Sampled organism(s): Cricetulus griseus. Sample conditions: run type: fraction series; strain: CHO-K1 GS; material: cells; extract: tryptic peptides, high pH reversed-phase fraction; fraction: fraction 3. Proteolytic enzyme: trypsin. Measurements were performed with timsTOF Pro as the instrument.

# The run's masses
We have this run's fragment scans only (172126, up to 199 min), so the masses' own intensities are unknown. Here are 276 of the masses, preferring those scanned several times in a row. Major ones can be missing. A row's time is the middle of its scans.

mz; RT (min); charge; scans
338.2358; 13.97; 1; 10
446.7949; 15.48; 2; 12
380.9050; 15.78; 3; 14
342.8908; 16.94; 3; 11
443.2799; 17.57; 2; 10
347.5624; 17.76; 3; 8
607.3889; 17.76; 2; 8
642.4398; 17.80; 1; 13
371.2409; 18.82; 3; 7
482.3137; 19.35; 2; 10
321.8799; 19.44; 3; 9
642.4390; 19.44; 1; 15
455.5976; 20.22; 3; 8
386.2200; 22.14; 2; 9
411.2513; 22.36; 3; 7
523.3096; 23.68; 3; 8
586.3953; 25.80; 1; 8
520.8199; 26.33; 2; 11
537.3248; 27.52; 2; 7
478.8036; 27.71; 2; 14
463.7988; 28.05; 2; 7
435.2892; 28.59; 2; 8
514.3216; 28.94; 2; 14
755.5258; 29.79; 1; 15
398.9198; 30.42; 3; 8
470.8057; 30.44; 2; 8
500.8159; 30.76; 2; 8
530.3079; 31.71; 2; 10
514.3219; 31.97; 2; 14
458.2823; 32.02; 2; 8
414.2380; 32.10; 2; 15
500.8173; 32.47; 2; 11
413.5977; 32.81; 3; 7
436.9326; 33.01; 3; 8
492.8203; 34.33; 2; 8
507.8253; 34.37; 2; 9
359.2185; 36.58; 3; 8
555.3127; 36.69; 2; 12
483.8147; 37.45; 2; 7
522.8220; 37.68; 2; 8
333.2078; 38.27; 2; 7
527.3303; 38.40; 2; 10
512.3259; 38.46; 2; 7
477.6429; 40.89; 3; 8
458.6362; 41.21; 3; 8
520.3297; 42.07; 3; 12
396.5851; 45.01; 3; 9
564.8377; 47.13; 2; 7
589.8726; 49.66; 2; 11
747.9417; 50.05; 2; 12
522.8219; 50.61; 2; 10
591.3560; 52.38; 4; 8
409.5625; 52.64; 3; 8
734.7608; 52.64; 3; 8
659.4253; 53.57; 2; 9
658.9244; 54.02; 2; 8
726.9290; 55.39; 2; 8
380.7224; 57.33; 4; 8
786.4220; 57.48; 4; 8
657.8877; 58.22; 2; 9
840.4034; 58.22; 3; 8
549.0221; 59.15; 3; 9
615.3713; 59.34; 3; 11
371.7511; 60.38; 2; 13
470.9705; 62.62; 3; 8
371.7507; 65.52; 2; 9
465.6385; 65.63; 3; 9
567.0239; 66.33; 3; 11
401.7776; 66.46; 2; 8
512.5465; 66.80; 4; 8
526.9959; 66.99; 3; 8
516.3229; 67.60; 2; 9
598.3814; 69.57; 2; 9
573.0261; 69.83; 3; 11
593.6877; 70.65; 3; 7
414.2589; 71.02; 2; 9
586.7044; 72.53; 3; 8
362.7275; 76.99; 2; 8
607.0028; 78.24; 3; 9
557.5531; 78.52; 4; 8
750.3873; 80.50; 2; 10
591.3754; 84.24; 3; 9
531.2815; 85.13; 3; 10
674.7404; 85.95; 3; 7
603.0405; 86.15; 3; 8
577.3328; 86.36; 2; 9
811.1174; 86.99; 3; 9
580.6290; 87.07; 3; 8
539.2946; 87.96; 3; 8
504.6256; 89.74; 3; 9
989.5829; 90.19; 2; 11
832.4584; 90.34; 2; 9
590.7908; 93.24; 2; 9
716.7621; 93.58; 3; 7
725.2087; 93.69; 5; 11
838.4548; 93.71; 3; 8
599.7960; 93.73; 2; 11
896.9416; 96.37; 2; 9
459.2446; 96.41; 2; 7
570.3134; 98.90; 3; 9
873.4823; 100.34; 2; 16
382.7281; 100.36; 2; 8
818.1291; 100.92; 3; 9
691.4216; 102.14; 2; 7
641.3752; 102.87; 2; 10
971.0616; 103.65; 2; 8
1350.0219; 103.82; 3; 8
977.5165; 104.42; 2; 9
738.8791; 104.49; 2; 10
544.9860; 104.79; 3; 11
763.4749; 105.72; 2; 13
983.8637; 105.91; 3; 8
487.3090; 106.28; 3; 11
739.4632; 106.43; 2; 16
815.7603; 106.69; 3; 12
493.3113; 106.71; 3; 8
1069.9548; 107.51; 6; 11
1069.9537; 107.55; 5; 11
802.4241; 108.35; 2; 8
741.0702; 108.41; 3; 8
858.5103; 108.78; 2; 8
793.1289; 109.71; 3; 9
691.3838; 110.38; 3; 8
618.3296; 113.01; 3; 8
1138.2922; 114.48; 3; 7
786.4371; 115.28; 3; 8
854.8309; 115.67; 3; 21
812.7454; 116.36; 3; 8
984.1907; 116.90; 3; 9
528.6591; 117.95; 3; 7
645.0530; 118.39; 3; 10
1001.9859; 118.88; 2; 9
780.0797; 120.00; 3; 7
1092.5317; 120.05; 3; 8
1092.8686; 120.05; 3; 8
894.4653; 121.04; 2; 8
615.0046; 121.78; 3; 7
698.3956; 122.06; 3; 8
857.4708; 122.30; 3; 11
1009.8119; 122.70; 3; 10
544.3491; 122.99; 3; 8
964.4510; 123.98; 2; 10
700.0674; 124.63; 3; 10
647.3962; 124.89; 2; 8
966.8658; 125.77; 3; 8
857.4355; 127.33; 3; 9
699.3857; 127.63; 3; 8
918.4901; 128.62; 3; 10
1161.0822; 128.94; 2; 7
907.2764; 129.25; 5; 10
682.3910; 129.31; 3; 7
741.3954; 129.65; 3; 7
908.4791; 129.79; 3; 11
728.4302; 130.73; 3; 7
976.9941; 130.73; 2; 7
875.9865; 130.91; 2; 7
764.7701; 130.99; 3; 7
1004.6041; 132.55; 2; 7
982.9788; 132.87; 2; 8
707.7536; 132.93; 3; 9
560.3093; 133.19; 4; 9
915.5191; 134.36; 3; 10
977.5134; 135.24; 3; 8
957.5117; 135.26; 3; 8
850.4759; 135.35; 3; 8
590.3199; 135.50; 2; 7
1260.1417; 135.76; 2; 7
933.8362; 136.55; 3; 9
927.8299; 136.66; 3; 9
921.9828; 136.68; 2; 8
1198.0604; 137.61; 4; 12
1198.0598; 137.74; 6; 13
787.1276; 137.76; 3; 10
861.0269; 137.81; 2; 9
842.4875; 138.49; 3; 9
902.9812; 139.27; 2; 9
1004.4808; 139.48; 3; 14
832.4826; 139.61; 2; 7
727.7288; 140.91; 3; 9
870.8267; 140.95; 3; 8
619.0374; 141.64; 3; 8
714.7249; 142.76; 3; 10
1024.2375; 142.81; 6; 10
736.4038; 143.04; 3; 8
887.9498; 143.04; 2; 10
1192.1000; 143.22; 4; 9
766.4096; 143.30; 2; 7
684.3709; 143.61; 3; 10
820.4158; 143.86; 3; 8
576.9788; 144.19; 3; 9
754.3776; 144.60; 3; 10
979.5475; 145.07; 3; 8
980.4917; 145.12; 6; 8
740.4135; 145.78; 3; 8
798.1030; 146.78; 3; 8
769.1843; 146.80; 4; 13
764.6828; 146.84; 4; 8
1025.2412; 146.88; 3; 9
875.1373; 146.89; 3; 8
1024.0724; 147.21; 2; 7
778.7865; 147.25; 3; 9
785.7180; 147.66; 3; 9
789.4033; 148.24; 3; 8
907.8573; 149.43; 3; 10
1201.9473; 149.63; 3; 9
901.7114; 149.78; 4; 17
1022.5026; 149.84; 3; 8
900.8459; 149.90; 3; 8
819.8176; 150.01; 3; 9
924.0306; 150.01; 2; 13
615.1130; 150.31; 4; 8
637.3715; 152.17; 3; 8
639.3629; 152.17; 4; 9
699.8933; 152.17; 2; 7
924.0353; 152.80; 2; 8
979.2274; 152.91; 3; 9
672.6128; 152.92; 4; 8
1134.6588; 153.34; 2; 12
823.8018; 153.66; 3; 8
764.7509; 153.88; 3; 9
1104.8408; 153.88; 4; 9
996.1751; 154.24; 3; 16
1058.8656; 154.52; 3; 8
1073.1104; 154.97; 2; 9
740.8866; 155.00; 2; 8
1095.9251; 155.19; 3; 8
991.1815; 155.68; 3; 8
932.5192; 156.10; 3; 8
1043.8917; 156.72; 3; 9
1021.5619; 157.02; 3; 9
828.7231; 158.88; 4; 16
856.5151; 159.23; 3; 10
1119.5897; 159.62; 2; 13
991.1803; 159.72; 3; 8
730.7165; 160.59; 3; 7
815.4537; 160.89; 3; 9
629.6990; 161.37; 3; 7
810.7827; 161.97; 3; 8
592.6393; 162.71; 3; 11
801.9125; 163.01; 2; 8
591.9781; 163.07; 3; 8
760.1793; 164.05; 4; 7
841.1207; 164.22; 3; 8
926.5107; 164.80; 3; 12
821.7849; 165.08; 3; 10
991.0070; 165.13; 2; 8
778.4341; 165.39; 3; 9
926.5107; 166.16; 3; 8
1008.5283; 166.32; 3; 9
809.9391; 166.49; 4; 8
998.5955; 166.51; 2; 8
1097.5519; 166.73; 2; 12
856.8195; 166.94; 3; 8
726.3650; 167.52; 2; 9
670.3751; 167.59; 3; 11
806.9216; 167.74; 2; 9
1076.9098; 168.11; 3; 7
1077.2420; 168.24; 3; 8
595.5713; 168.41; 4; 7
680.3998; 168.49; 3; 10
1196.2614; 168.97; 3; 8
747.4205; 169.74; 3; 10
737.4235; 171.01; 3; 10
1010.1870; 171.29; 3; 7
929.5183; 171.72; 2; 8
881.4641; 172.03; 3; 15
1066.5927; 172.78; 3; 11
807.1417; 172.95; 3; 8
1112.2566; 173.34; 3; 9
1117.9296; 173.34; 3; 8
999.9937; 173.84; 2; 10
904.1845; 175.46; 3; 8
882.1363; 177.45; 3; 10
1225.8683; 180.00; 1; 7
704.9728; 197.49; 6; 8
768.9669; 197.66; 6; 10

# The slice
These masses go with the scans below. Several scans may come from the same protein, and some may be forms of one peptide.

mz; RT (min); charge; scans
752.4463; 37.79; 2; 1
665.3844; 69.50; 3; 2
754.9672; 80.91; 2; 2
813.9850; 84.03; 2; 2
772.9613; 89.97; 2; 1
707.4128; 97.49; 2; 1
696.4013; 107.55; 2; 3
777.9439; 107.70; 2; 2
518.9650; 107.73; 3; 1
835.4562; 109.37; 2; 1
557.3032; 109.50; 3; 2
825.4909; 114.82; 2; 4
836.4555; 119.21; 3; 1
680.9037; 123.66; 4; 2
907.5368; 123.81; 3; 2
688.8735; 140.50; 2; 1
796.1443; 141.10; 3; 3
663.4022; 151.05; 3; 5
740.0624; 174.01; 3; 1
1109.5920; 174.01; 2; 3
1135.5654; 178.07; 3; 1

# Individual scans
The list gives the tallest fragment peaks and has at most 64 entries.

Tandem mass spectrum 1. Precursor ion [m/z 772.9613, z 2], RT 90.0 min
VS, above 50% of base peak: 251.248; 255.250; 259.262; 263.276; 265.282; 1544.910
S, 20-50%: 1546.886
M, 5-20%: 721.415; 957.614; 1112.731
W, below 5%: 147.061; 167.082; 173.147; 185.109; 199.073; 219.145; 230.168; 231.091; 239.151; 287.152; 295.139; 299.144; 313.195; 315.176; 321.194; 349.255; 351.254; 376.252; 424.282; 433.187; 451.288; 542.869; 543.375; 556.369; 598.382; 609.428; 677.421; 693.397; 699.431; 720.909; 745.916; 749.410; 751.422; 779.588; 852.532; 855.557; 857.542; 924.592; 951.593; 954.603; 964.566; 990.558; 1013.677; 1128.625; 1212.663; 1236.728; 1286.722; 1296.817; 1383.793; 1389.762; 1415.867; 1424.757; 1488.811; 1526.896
Putative peptide: (+304.21)-IYK(+304.21)VPSTE
P(correct): 0.60
Alternative assignments: other, 0.40
Source protein: Rab GDP dissociation inhibitor (Gdi2, G3GR73), if the peptide is right
Fragment ions:
  433.187 y4
  964.566 y6
  1013.677 b3
  1112.731 b4
  1296.817 b6
  699.431 b7²⁺
  1544.910 precursor

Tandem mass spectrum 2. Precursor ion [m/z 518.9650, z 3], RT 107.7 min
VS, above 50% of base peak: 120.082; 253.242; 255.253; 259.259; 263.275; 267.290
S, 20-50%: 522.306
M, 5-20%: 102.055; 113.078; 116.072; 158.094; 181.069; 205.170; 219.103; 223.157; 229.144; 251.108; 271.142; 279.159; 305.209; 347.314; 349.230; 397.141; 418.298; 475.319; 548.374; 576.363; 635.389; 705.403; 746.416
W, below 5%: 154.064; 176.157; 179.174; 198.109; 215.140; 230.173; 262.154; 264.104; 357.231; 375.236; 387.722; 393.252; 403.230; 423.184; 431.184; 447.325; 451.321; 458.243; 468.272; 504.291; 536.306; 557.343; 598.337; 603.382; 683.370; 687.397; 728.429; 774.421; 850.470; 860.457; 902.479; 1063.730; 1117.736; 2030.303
Putative peptide: (+304.21)-LGTESQIFISR
P(correct): 0.99
Source protein: Rab GDP dissociation inhibitor (Gdi2, G3GR73)
Fragment ions:
  262.154 y2
  375.236 y3
  522.306 y4
  635.389 y5
  850.470 y7
  418.298 b1
  475.319 b2
  576.363 b3
  705.403 b4
  158.094 y1-NH3
  357.231 y3-H2O
  504.291 y4-H2O
  746.416 y6-NH3
  687.397 b4-H2O
  774.421 b5-H2O
  902.479 b6-H2O
  447.325 a2
  548.374 a3
  102.055 imm(E)
  120.082 imm(F)

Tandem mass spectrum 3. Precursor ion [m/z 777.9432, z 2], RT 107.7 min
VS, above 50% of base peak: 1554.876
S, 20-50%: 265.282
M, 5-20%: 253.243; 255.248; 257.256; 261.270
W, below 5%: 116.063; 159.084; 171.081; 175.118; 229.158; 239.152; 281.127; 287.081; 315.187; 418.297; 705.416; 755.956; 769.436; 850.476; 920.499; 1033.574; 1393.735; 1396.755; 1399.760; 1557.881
Same neutral mass as scan 2, at another charge and at about the same time. The peaks in common include scan 2's b1, b4 and y7.
Putative peptide: (+304.21)-LGTESQIFISR
P(correct): 0.90
Source protein: Rab GDP dissociation inhibitor (Gdi2, G3GR73)
Fragment ions:
  175.118 y1
  850.476 y7
  418.297 b1
  705.416 b4
  920.499 b6
  1033.574 b7
  769.436 precursor-NH3²⁺
  1554.876 precursor

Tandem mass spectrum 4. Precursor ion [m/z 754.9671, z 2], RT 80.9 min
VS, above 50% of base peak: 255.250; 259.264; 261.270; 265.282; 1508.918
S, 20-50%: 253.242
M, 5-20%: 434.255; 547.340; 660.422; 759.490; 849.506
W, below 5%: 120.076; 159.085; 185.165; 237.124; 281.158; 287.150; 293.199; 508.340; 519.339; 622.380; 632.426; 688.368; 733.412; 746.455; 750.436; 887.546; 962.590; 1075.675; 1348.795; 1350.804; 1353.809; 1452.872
Putative peptide: (+304.21)-EIIVQNGK(+304.21)
P(correct): 0.90
Source protein: Rab GDP dissociation inhibitor (Gdi2, G3GR73)
Fragment ions:
  508.340 y2
  622.380 y3
  750.436 y4
  849.506 y5
  962.590 y6
  1075.675 y7
  434.255 b1
  547.340 b2
  660.422 b3
  759.490 b4
  887.546 b5
  733.412 y4-NH3
  519.339 a2
  632.426 a3
  746.455 precursor-NH3²⁺
  1508.918 precursor

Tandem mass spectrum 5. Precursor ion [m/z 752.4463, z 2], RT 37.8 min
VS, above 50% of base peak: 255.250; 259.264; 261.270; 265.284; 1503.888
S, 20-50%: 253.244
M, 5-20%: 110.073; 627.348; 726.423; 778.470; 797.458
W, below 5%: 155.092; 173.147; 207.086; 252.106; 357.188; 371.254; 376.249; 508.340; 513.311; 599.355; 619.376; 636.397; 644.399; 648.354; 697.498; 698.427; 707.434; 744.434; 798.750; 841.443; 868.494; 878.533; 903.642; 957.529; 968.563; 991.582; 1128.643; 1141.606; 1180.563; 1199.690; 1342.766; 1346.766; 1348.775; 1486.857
Putative peptide: (+304.21)-AHNVAAQGK(+304.21)
P(correct): 0.90
Source protein: Rab GDP dissociation inhibitor (Gdi2, G3GR73)
Fragment ions:
  508.340 y2
  636.397 y3
  707.434 y4
  778.470 y5
  991.582 y7
  1128.643 y8
  376.249 b1
  513.311 b2
  627.348 b3
  726.423 b4
  797.458 b5
  868.494 b6
  619.376 y3-NH3
  599.355 a3
  698.427 a4
  1503.888 precursor
  110.073 imm(H)

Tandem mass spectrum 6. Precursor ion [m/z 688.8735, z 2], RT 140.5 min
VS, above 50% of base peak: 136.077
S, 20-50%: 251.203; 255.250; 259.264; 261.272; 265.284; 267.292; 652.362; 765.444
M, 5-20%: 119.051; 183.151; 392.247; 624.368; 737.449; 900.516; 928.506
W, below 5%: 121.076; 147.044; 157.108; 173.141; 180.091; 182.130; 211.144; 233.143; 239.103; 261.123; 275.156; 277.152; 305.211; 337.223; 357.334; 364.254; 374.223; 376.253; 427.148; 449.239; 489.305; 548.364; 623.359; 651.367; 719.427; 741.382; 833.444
Putative peptide: (+304.21)-SPYLYPLYG
P(correct): 0.98
Source protein: Rab GDP dissociation inhibitor (Gdi2, G3GR73)
Fragment ions:
  239.103 y2
  449.239 y4
  392.247 b1
  489.305 b2
  652.362 b3
  765.444 b4
  928.506 b5
  364.254 a1
  624.368 a3
  737.449 a4
  900.516 a5
  183.151 internal-PL-CO
  211.144 internal-PL
  261.123 internal-PY
  277.152 internal-YL
  136.077 imm(Y)

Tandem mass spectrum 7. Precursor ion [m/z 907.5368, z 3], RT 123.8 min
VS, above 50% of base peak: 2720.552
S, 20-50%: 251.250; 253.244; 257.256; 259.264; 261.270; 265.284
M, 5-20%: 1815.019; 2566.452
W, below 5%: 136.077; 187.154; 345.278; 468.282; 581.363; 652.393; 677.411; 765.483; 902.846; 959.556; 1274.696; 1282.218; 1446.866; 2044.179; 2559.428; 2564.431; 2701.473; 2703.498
Putative peptide: (+304.21)-YIAIVSTTVETK(+304.21)EPEK(+304.21)
P(correct): 0.90
Source protein: Rab GDP dissociation inhibitor (Gdi2, G3GR73)
Fragment ions:
  677.411 y3
  468.282 b1
  581.363 b2
  652.393 b3
  765.483 b4
  2044.179 b13
  136.077 imm(Y)

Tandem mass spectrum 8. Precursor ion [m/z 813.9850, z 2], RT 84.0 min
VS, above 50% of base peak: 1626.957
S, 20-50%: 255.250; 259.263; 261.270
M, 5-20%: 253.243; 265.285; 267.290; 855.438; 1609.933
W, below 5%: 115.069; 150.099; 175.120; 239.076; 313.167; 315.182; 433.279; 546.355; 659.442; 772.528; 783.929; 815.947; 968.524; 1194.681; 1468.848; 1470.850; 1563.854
Putative peptide: (+304.21)-QIIIPQNQVNR
P(correct): 0.85
Alternative assignments: other, 0.15
Source protein: Rab GDP dissociation inhibitor (Gdi2, G3GR73)
Fragment ions:
  175.120 y1
  855.438 y7
  968.524 y8
  1194.681 y10
  433.279 b1
  546.355 b2
  659.442 b3
  772.528 b4
  1626.957 precursor

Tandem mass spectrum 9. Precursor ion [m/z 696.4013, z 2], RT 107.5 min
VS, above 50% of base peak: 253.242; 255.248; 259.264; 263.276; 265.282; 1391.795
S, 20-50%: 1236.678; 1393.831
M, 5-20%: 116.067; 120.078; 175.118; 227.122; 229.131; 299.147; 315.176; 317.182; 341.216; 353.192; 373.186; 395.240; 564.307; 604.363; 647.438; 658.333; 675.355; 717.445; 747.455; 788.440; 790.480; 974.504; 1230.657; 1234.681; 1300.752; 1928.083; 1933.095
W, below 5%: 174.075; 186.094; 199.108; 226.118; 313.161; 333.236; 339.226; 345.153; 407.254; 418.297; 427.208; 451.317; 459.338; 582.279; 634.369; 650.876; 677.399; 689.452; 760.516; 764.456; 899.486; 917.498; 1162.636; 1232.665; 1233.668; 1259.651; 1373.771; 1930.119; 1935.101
Putative peptide: (+304.21)-LGELPQGFAR
P(correct): 0.75
Alternative assignments: other, 0.25
Source protein: Rab GDP dissociation inhibitor (Gdi2, G3GR73), if the peptide is right
Fragment ions:
  175.118 y1
  675.355 y6
  788.440 y7
  974.504 y9
  418.297 b1
  604.363 b3
  717.445 b4
  229.131 y2-NH3
  658.333 y6-NH3
  689.452 a4
  1391.795 precursor
  120.078 imm(F)

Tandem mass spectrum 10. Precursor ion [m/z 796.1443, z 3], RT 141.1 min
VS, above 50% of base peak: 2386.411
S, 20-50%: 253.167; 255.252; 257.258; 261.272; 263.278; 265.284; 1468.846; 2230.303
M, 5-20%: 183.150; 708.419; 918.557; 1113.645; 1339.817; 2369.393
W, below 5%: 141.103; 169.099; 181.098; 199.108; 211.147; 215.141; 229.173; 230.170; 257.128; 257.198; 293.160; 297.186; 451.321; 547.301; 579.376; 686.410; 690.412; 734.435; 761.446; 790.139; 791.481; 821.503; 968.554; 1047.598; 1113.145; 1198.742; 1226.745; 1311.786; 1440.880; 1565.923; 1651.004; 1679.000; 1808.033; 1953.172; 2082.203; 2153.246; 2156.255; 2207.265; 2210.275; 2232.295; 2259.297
Putative peptide: (+304.21)-EIRPALELLEPIEQK(+304.21)
P(correct): 0.99
Source protein: Rab GDP dissociation inhibitor (Gdi2, G3GR73)
Fragment ions:
  451.321 y1
  579.376 y2
  708.419 y3
  821.503 y4
  918.557 y5
  1047.598 y6
  1953.172 y14
  1113.645 b7
  1226.745 b8
  1339.817 b9
  1468.846 b10
  1565.923 b11
  1679.000 b12
  1808.033 b13
  968.554 b14²⁺
  690.412 y3-H2O
  686.410 b3-NH3
  1198.742 a8
  1651.004 a12
  790.139 precursor-H2O³⁺
  2386.411 precursor

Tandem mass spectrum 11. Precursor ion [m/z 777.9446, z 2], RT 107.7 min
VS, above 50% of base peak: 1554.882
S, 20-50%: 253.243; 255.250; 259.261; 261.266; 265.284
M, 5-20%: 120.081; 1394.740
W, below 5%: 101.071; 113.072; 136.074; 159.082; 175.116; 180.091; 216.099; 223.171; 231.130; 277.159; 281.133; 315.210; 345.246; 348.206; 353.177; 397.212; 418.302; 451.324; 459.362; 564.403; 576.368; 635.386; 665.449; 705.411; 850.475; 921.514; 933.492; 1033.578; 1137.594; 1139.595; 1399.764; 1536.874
Same neutral mass as scan 2, in a different charge state and at about the same time. Recurring here: that scan's b1, b3, b4, y5 and y7.
Putative peptide: (+304.21)-LGTESQIFISR
P(correct): 0.85
Alternative assignments: other, 0.15
Source protein: Rab GDP dissociation inhibitor (Gdi2, G3GR73)
Fragment ions:
  175.116 y1
  635.386 y5
  850.475 y7
  1137.594 y10
  418.302 b1
  576.368 b3
  705.411 b4
  1033.578 b7
  1554.882 precursor
  101.071 imm(Q)
  120.081 imm(F)

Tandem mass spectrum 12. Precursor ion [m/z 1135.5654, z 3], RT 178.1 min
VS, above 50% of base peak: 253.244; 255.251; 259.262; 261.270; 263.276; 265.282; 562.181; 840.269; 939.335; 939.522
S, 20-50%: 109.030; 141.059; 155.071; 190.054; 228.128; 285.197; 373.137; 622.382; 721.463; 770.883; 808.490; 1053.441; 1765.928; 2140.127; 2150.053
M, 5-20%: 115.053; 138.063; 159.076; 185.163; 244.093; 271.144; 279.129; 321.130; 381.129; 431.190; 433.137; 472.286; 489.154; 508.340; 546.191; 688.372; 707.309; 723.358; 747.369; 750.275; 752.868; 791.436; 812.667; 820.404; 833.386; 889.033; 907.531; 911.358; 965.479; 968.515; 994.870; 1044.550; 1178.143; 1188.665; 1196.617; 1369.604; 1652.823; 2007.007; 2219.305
Putative peptide: (+42.01)-M(+15.99)NEEYDVIVLGTGLTEC(+57.02)ILSGIMSVNGK(+304.21)
P(correct): 0.90
Source protein: Rab GDP dissociation inhibitor (Gdi2, G3GR73)
Fragment ions:
  508.340 y2
  622.382 y3
  808.490 y5
  939.522 y6
  190.054 b1
  433.137 b3
  562.181 b4
  840.269 b6
  939.335 b7
  373.137 internal-NEE

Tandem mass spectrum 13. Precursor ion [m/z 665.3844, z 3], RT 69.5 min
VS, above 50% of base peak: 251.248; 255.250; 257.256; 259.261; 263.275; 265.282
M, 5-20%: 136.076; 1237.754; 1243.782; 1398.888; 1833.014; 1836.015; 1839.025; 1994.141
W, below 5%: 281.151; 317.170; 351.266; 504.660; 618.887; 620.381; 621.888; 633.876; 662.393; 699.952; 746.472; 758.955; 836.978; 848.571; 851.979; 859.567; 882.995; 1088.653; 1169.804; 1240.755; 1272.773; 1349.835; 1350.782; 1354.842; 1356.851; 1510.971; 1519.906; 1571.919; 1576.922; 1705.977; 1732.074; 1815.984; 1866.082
Putative peptide: (+304.21)-K(+304.21)K(+304.21)NDIYGED
P(correct): 0.90
Source protein: Rab GDP dissociation inhibitor (Gdi2, G3GR73)
Fragment ions:
  1169.804 b2
  1398.888 b4
  699.952 b4²⁺
  1732.074 b7
  1994.141 precursor
  136.076 imm(Y)

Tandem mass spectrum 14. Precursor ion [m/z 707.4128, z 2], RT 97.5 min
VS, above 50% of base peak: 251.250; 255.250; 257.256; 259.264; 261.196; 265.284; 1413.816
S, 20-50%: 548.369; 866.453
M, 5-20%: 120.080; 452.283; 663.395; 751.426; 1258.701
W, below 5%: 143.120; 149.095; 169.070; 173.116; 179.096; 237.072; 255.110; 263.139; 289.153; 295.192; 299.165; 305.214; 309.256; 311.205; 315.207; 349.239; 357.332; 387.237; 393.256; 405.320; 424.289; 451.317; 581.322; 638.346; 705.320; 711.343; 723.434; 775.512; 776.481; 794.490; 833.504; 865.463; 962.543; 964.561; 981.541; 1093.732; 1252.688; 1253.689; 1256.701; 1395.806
Putative peptide: (+304.21)-FEGIDPK(+304.21)
P(correct): 0.99
Source protein: Rab GDP dissociation inhibitor (Gdi2, G3GR73)
Fragment ions:
  451.317 y1
  548.369 y2
  663.395 y3
  776.481 y4
  833.504 y5
  962.543 y6
  452.283 b1
  581.322 b2
  638.346 b3
  751.426 b4
  866.453 b5
  424.289 a1
  723.434 a4
  1413.816 precursor
  120.080 imm(F)
  305.214 intact tag

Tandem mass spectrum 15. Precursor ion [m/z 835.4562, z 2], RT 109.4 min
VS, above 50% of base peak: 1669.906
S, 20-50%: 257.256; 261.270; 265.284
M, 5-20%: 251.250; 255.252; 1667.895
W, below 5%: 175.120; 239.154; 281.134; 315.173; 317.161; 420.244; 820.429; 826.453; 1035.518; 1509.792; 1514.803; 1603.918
Relative to scan 3, this peptide measures about 115.03 Da heavier. Recurring here: that scan's y1. Moved by the same mass: scan 3's b4 to 820.429 (b5 here), b6 to 1035.518 (b7 here).
Putative peptide: (+304.21)-DLGTESQIFISR
P(correct): 0.90
Source protein: Rab GDP dissociation inhibitor (Gdi2, G3GR73)
Fragment ions:
  175.120 y1
  420.244 b1
  820.429 b5
  1035.518 b7
  826.453 precursor-H2O²⁺
  1669.906 precursor

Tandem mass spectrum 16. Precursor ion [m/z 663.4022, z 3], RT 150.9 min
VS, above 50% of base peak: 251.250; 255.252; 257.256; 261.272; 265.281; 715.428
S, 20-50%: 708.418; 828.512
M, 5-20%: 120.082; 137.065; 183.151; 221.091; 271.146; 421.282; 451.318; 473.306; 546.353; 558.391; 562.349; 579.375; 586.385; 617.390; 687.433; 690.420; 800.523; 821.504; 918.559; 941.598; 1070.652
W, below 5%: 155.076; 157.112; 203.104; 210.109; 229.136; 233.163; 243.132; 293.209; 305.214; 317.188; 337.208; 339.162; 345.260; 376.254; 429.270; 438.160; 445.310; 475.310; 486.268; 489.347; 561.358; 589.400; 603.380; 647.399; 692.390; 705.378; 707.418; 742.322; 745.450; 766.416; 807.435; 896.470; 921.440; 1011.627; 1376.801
Relative to scan 10, this peptide measures about 398.23 Da lighter. Shared peaks include scan 10's y1, y2, y3, y4 and y5. Shifted by that mass: scan 10's b7 to 715.428 (b4 here), b8 to 828.512 (b5 here), b9 to 941.598 (b6 here).
Putative peptide: (+304.21)-PALELLEPIEQK(+304.21)
P(correct): 0.99
Source protein: Rab GDP dissociation inhibitor (Gdi2, G3GR73)
Fragment ions:
  451.318 y1
  579.375 y2
  708.418 y3
  821.504 y4
  918.559 y5
  473.306 b2
  586.385 b3
  715.428 b4
  828.512 b5
  941.598 b6
  1070.652 b7
  562.349 y2-NH3
  445.310 a2
  558.391 a3
  687.433 a4
  800.523 a5
  305.214 intact tag

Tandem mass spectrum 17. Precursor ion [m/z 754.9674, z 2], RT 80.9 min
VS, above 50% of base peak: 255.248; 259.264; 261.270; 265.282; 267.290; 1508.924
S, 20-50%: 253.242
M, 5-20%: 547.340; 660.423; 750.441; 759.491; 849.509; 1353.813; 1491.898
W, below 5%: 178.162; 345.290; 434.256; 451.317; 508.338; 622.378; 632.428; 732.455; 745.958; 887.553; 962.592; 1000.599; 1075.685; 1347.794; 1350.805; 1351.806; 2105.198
The same precursor as scan 4 and at about the same time. Shared peaks include scan 4's b4, b5, y2, y3, y4, y5, y6 and y7.
Putative peptide: (+304.21)-EIIVQNGK(+304.21)
P(correct): 0.90
Source protein: Rab GDP dissociation inhibitor (Gdi2, G3GR73)
Fragment ions:
  451.317 y1
  508.338 y2
  622.378 y3
  750.441 y4
  849.509 y5
  962.592 y6
  1075.685 y7
  434.256 b1
  547.340 b2
  660.423 b3
  759.491 b4
  887.553 b5
  632.428 a3
  745.958 precursor-H2O²⁺
  1508.924 precursor

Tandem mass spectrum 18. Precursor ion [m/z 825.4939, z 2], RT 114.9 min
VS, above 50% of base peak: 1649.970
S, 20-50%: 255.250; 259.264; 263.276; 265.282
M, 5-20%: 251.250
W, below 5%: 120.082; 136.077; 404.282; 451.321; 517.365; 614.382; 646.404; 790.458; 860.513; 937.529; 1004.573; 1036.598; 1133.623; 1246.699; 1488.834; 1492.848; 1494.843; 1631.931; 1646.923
Putative peptide: (+304.21)-VIEGSFVYK(+304.21)
P(correct): 0.90
Source protein: Rab GDP dissociation inhibitor (Gdi2, G3GR73)
Fragment ions:
  451.321 y1
  614.382 y2
  860.513 y4
  1004.573 y6
  1133.623 y7
  1246.699 y8
  404.282 b1
  517.365 b2
  646.404 b3
  790.458 b5
  937.529 b6
  1036.598 b7
  1649.970 precursor
  120.082 imm(F)
  136.077 imm(Y)

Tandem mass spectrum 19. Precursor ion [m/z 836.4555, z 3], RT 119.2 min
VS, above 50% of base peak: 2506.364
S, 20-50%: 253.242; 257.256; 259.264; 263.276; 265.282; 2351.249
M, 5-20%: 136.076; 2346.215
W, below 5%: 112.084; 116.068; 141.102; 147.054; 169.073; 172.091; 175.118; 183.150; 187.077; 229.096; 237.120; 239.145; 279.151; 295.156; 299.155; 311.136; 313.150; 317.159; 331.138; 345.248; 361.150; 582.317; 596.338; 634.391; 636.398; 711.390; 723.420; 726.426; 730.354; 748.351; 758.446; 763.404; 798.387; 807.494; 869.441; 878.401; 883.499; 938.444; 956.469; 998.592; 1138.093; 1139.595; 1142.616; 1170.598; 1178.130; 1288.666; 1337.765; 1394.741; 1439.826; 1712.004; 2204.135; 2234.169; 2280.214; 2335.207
Putative peptide: (+304.21)-YGGESASITPLEDLYK(+304.21)R
P(correct): 0.85
Alternative assignments: other, 0.15
Source protein: Rab GDP dissociation inhibitor (Gdi2, G3GR73)
Fragment ions:
  175.118 y1
  998.592 y5
  1337.765 y8
  582.317 b3
  798.387 b5
  869.441 b6
  956.469 b7
  1170.598 b9
  711.390 y9-NH3²⁺
  938.444 b7-H2O
  136.076 imm(Y)

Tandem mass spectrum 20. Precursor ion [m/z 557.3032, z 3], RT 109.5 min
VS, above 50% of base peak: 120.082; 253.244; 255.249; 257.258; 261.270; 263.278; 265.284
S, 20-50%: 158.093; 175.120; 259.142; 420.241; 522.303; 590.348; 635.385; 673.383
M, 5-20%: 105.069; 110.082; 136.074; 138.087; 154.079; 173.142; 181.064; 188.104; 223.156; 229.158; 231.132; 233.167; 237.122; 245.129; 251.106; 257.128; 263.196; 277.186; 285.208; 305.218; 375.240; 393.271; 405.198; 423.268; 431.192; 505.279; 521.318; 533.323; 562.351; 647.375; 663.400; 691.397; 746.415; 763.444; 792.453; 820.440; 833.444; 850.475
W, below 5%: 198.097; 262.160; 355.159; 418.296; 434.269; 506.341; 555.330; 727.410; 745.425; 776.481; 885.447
Same neutral mass as scan 15, in a different charge state and at about the same time. The peaks in common include scan 15's b1, b5 and y1.
Putative peptide: (+304.21)-DLGTESQIFISR
P(correct): 0.99
Source protein: Rab GDP dissociation inhibitor (Gdi2, G3GR73)
Fragment ions:
  175.120 y1
  375.240 y3
  522.303 y4
  635.385 y5
  763.444 y6
  850.475 y7
  420.241 b1
  533.323 b2
  590.348 b3
  691.397 b4
  820.440 b5
  158.093 y1-NH3
  245.129 y2-NH3
  505.279 y4-NH3
  745.425 y6-H2O
  746.415 y6-NH3
  833.444 y7-NH3
  673.383 b4-H2O
  562.351 a3
  663.400 a4
  120.082 imm(F)

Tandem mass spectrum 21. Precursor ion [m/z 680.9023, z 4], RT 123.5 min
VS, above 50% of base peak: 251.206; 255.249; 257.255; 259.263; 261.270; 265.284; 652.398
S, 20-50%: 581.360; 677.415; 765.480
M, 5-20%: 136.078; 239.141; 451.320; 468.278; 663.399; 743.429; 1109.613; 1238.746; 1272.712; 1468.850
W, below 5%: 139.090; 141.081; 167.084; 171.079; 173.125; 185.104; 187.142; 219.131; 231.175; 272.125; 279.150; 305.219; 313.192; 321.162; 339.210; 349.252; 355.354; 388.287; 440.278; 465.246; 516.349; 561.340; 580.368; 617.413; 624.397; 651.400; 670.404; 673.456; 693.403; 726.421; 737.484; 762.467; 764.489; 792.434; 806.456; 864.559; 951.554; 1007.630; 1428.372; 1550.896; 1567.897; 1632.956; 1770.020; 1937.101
The same neutral mass as scan 7, in a different charge state and at about the same time. Recurring here: that scan's b1, b2, b3, b4 and y3.
Putative peptide: (+304.21)-YIAIVSTTVETK(+304.21)EPEK(+304.21)
P(correct): 0.99
Source protein: Rab GDP dissociation inhibitor (Gdi2, G3GR73)
Fragment ions:
  451.320 y1
  580.368 y2
  677.415 y3
  339.210 y3²⁺
  806.456 y4
  1238.746 y5
  670.404 y6²⁺
  1468.850 y7
  1567.897 y8
  1770.020 y10
  468.278 b1
  581.360 b2
  652.398 b3
  765.480 b4
  864.559 b5
  726.421 y7-NH3²⁺
  1550.896 y8-NH3
  440.278 a1
  624.397 a3
  737.484 a4
  663.399 internal-ETK(+304.21)
  762.467 internal-VETK(+304.21)
  136.078 imm(Y)

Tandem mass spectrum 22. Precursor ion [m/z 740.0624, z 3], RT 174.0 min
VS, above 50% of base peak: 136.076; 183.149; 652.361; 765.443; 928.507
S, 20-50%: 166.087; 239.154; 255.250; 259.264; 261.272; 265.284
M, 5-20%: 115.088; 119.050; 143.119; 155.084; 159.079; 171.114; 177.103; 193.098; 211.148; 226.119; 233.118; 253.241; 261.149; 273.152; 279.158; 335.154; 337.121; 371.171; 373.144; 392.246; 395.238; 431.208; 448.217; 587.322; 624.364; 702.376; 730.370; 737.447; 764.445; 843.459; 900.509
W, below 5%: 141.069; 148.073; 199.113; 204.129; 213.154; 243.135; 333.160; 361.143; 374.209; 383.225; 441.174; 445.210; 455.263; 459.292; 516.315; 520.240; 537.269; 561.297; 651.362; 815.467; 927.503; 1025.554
Relative to scan 6, this peptide measures about 841.43 Da heavier. Shared peaks include that scan's b1, b3, b4 and b5.
Putative peptide: (+304.21)-SPYLYPLYGLGELPQGF
P(correct): 0.99
Source protein: Rab GDP dissociation inhibitor (Gdi2, G3GR73)
Fragment ions:
  166.087 y1
  448.217 y4
  561.297 y5
  392.246 b1
  652.361 b3
  765.443 b4
  928.507 b5
  1025.554 b6
  624.364 a3
  737.447 a4
  900.509 a5
  143.119 internal-GL-CO
  171.114 internal-GL
  226.119 internal-PQ
  243.135 internal-EL
  374.209 internal-PYL
  537.269 internal-PYLY
  136.076 imm(Y)

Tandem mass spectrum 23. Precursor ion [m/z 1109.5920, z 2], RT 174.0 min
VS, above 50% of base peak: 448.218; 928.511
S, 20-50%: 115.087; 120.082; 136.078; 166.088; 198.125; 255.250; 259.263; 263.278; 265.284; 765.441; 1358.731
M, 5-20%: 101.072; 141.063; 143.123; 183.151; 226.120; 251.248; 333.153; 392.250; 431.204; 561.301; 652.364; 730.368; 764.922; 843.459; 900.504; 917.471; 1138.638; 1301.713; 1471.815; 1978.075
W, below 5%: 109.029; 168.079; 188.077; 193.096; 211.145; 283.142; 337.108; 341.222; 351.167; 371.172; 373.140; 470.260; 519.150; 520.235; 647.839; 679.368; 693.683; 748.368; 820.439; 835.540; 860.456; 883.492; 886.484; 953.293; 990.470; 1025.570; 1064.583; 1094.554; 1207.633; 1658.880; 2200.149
The same neutral mass as scan 22, at another charge and at about the same time. The peaks in common include that scan's b1, b3, b4, b5, b6, y1, y4 and y5.
Putative peptide: (+304.21)-SPYLYPLYGLGELPQGF
P(correct): 0.99
Source protein: Rab GDP dissociation inhibitor (Gdi2, G3GR73)
Fragment ions:
  166.088 y1
  351.167 y3
  448.218 y4
  561.301 y5
  860.456 y8
  917.471 y9
  392.250 b1
  652.364 b3
  765.441 b4
  928.511 b5
  1025.570 b6
  1138.638 b7
  1301.713 b8
  1358.731 b9
  1471.815 b10
  1978.075 b15-H2O
  183.151 internal-PL-CO
  198.125 internal-PQ-CO
  211.145 internal-PL
  226.120 internal-PQ
  283.142 internal-PQG
  101.072 imm(Q)
  120.082 imm(F)
  136.078 imm(Y)

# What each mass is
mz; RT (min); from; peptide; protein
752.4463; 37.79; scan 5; (+304.21)-AHNVAAQGK(+304.21); Gdi2
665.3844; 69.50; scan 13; (+304.21)-K(+304.21)K(+304.21)NDIYGED; Gdi2
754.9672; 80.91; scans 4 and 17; (+304.21)-EIIVQNGK(+304.21); Gdi2
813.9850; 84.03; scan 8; (+304.21)-QIIIPQNQVNR; Gdi2
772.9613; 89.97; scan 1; (+304.21)-IYK(+304.21)VPSTE (uncertain); Gdi2, if the peptide is right
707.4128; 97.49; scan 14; (+304.21)-FEGIDPK(+304.21); Gdi2
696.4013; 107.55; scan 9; (+304.21)-LGELPQGFAR (uncertain); Gdi2, if the peptide is right
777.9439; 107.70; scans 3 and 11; (+304.21)-LGTESQIFISR; Gdi2
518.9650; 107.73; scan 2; (+304.21)-LGTESQIFISR; Gdi2
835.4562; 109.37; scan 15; (+304.21)-DLGTESQIFISR; Gdi2
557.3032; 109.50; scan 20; (+304.21)-DLGTESQIFISR; Gdi2
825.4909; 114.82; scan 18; (+304.21)-VIEGSFVYK(+304.21); Gdi2
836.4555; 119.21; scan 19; (+304.21)-YGGESASITPLEDLYK(+304.21)R; Gdi2
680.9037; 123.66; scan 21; (+304.21)-YIAIVSTTVETK(+304.21)EPEK(+304.21); Gdi2
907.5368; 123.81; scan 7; (+304.21)-YIAIVSTTVETK(+304.21)EPEK(+304.21); Gdi2
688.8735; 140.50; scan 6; (+304.21)-SPYLYPLYG; Gdi2
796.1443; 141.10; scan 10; (+304.21)-EIRPALELLEPIEQK(+304.21); Gdi2
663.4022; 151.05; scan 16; (+304.21)-PALELLEPIEQK(+304.21); Gdi2
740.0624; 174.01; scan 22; (+304.21)-SPYLYPLYGLGELPQGF; Gdi2
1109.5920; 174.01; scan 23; (+304.21)-SPYLYPLYGLGELPQGF; Gdi2
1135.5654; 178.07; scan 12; (+42.01)-M(+15.99)NEEYDVIVLGTGLTEC(+57.02)ILSGIMSVNGK(+304.21); Gdi2

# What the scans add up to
- Scans 2, 3, 4, 5, 6, 7, 8, 10, 11, 12, 13, 14, 15, 16, 17, 18, 19, 20, 21, 22 and 23: 15 peptides of Rab GDP dissociation inhibitor (Gdi2, G3GR73). These scans cover residues 1-28, 39-55, 104-112, 158-164, 222-238, 257-264, 318-328, 340-379, 391-402 and 437-445 of its 445 residues. Scans 1 and 9 may belong here too.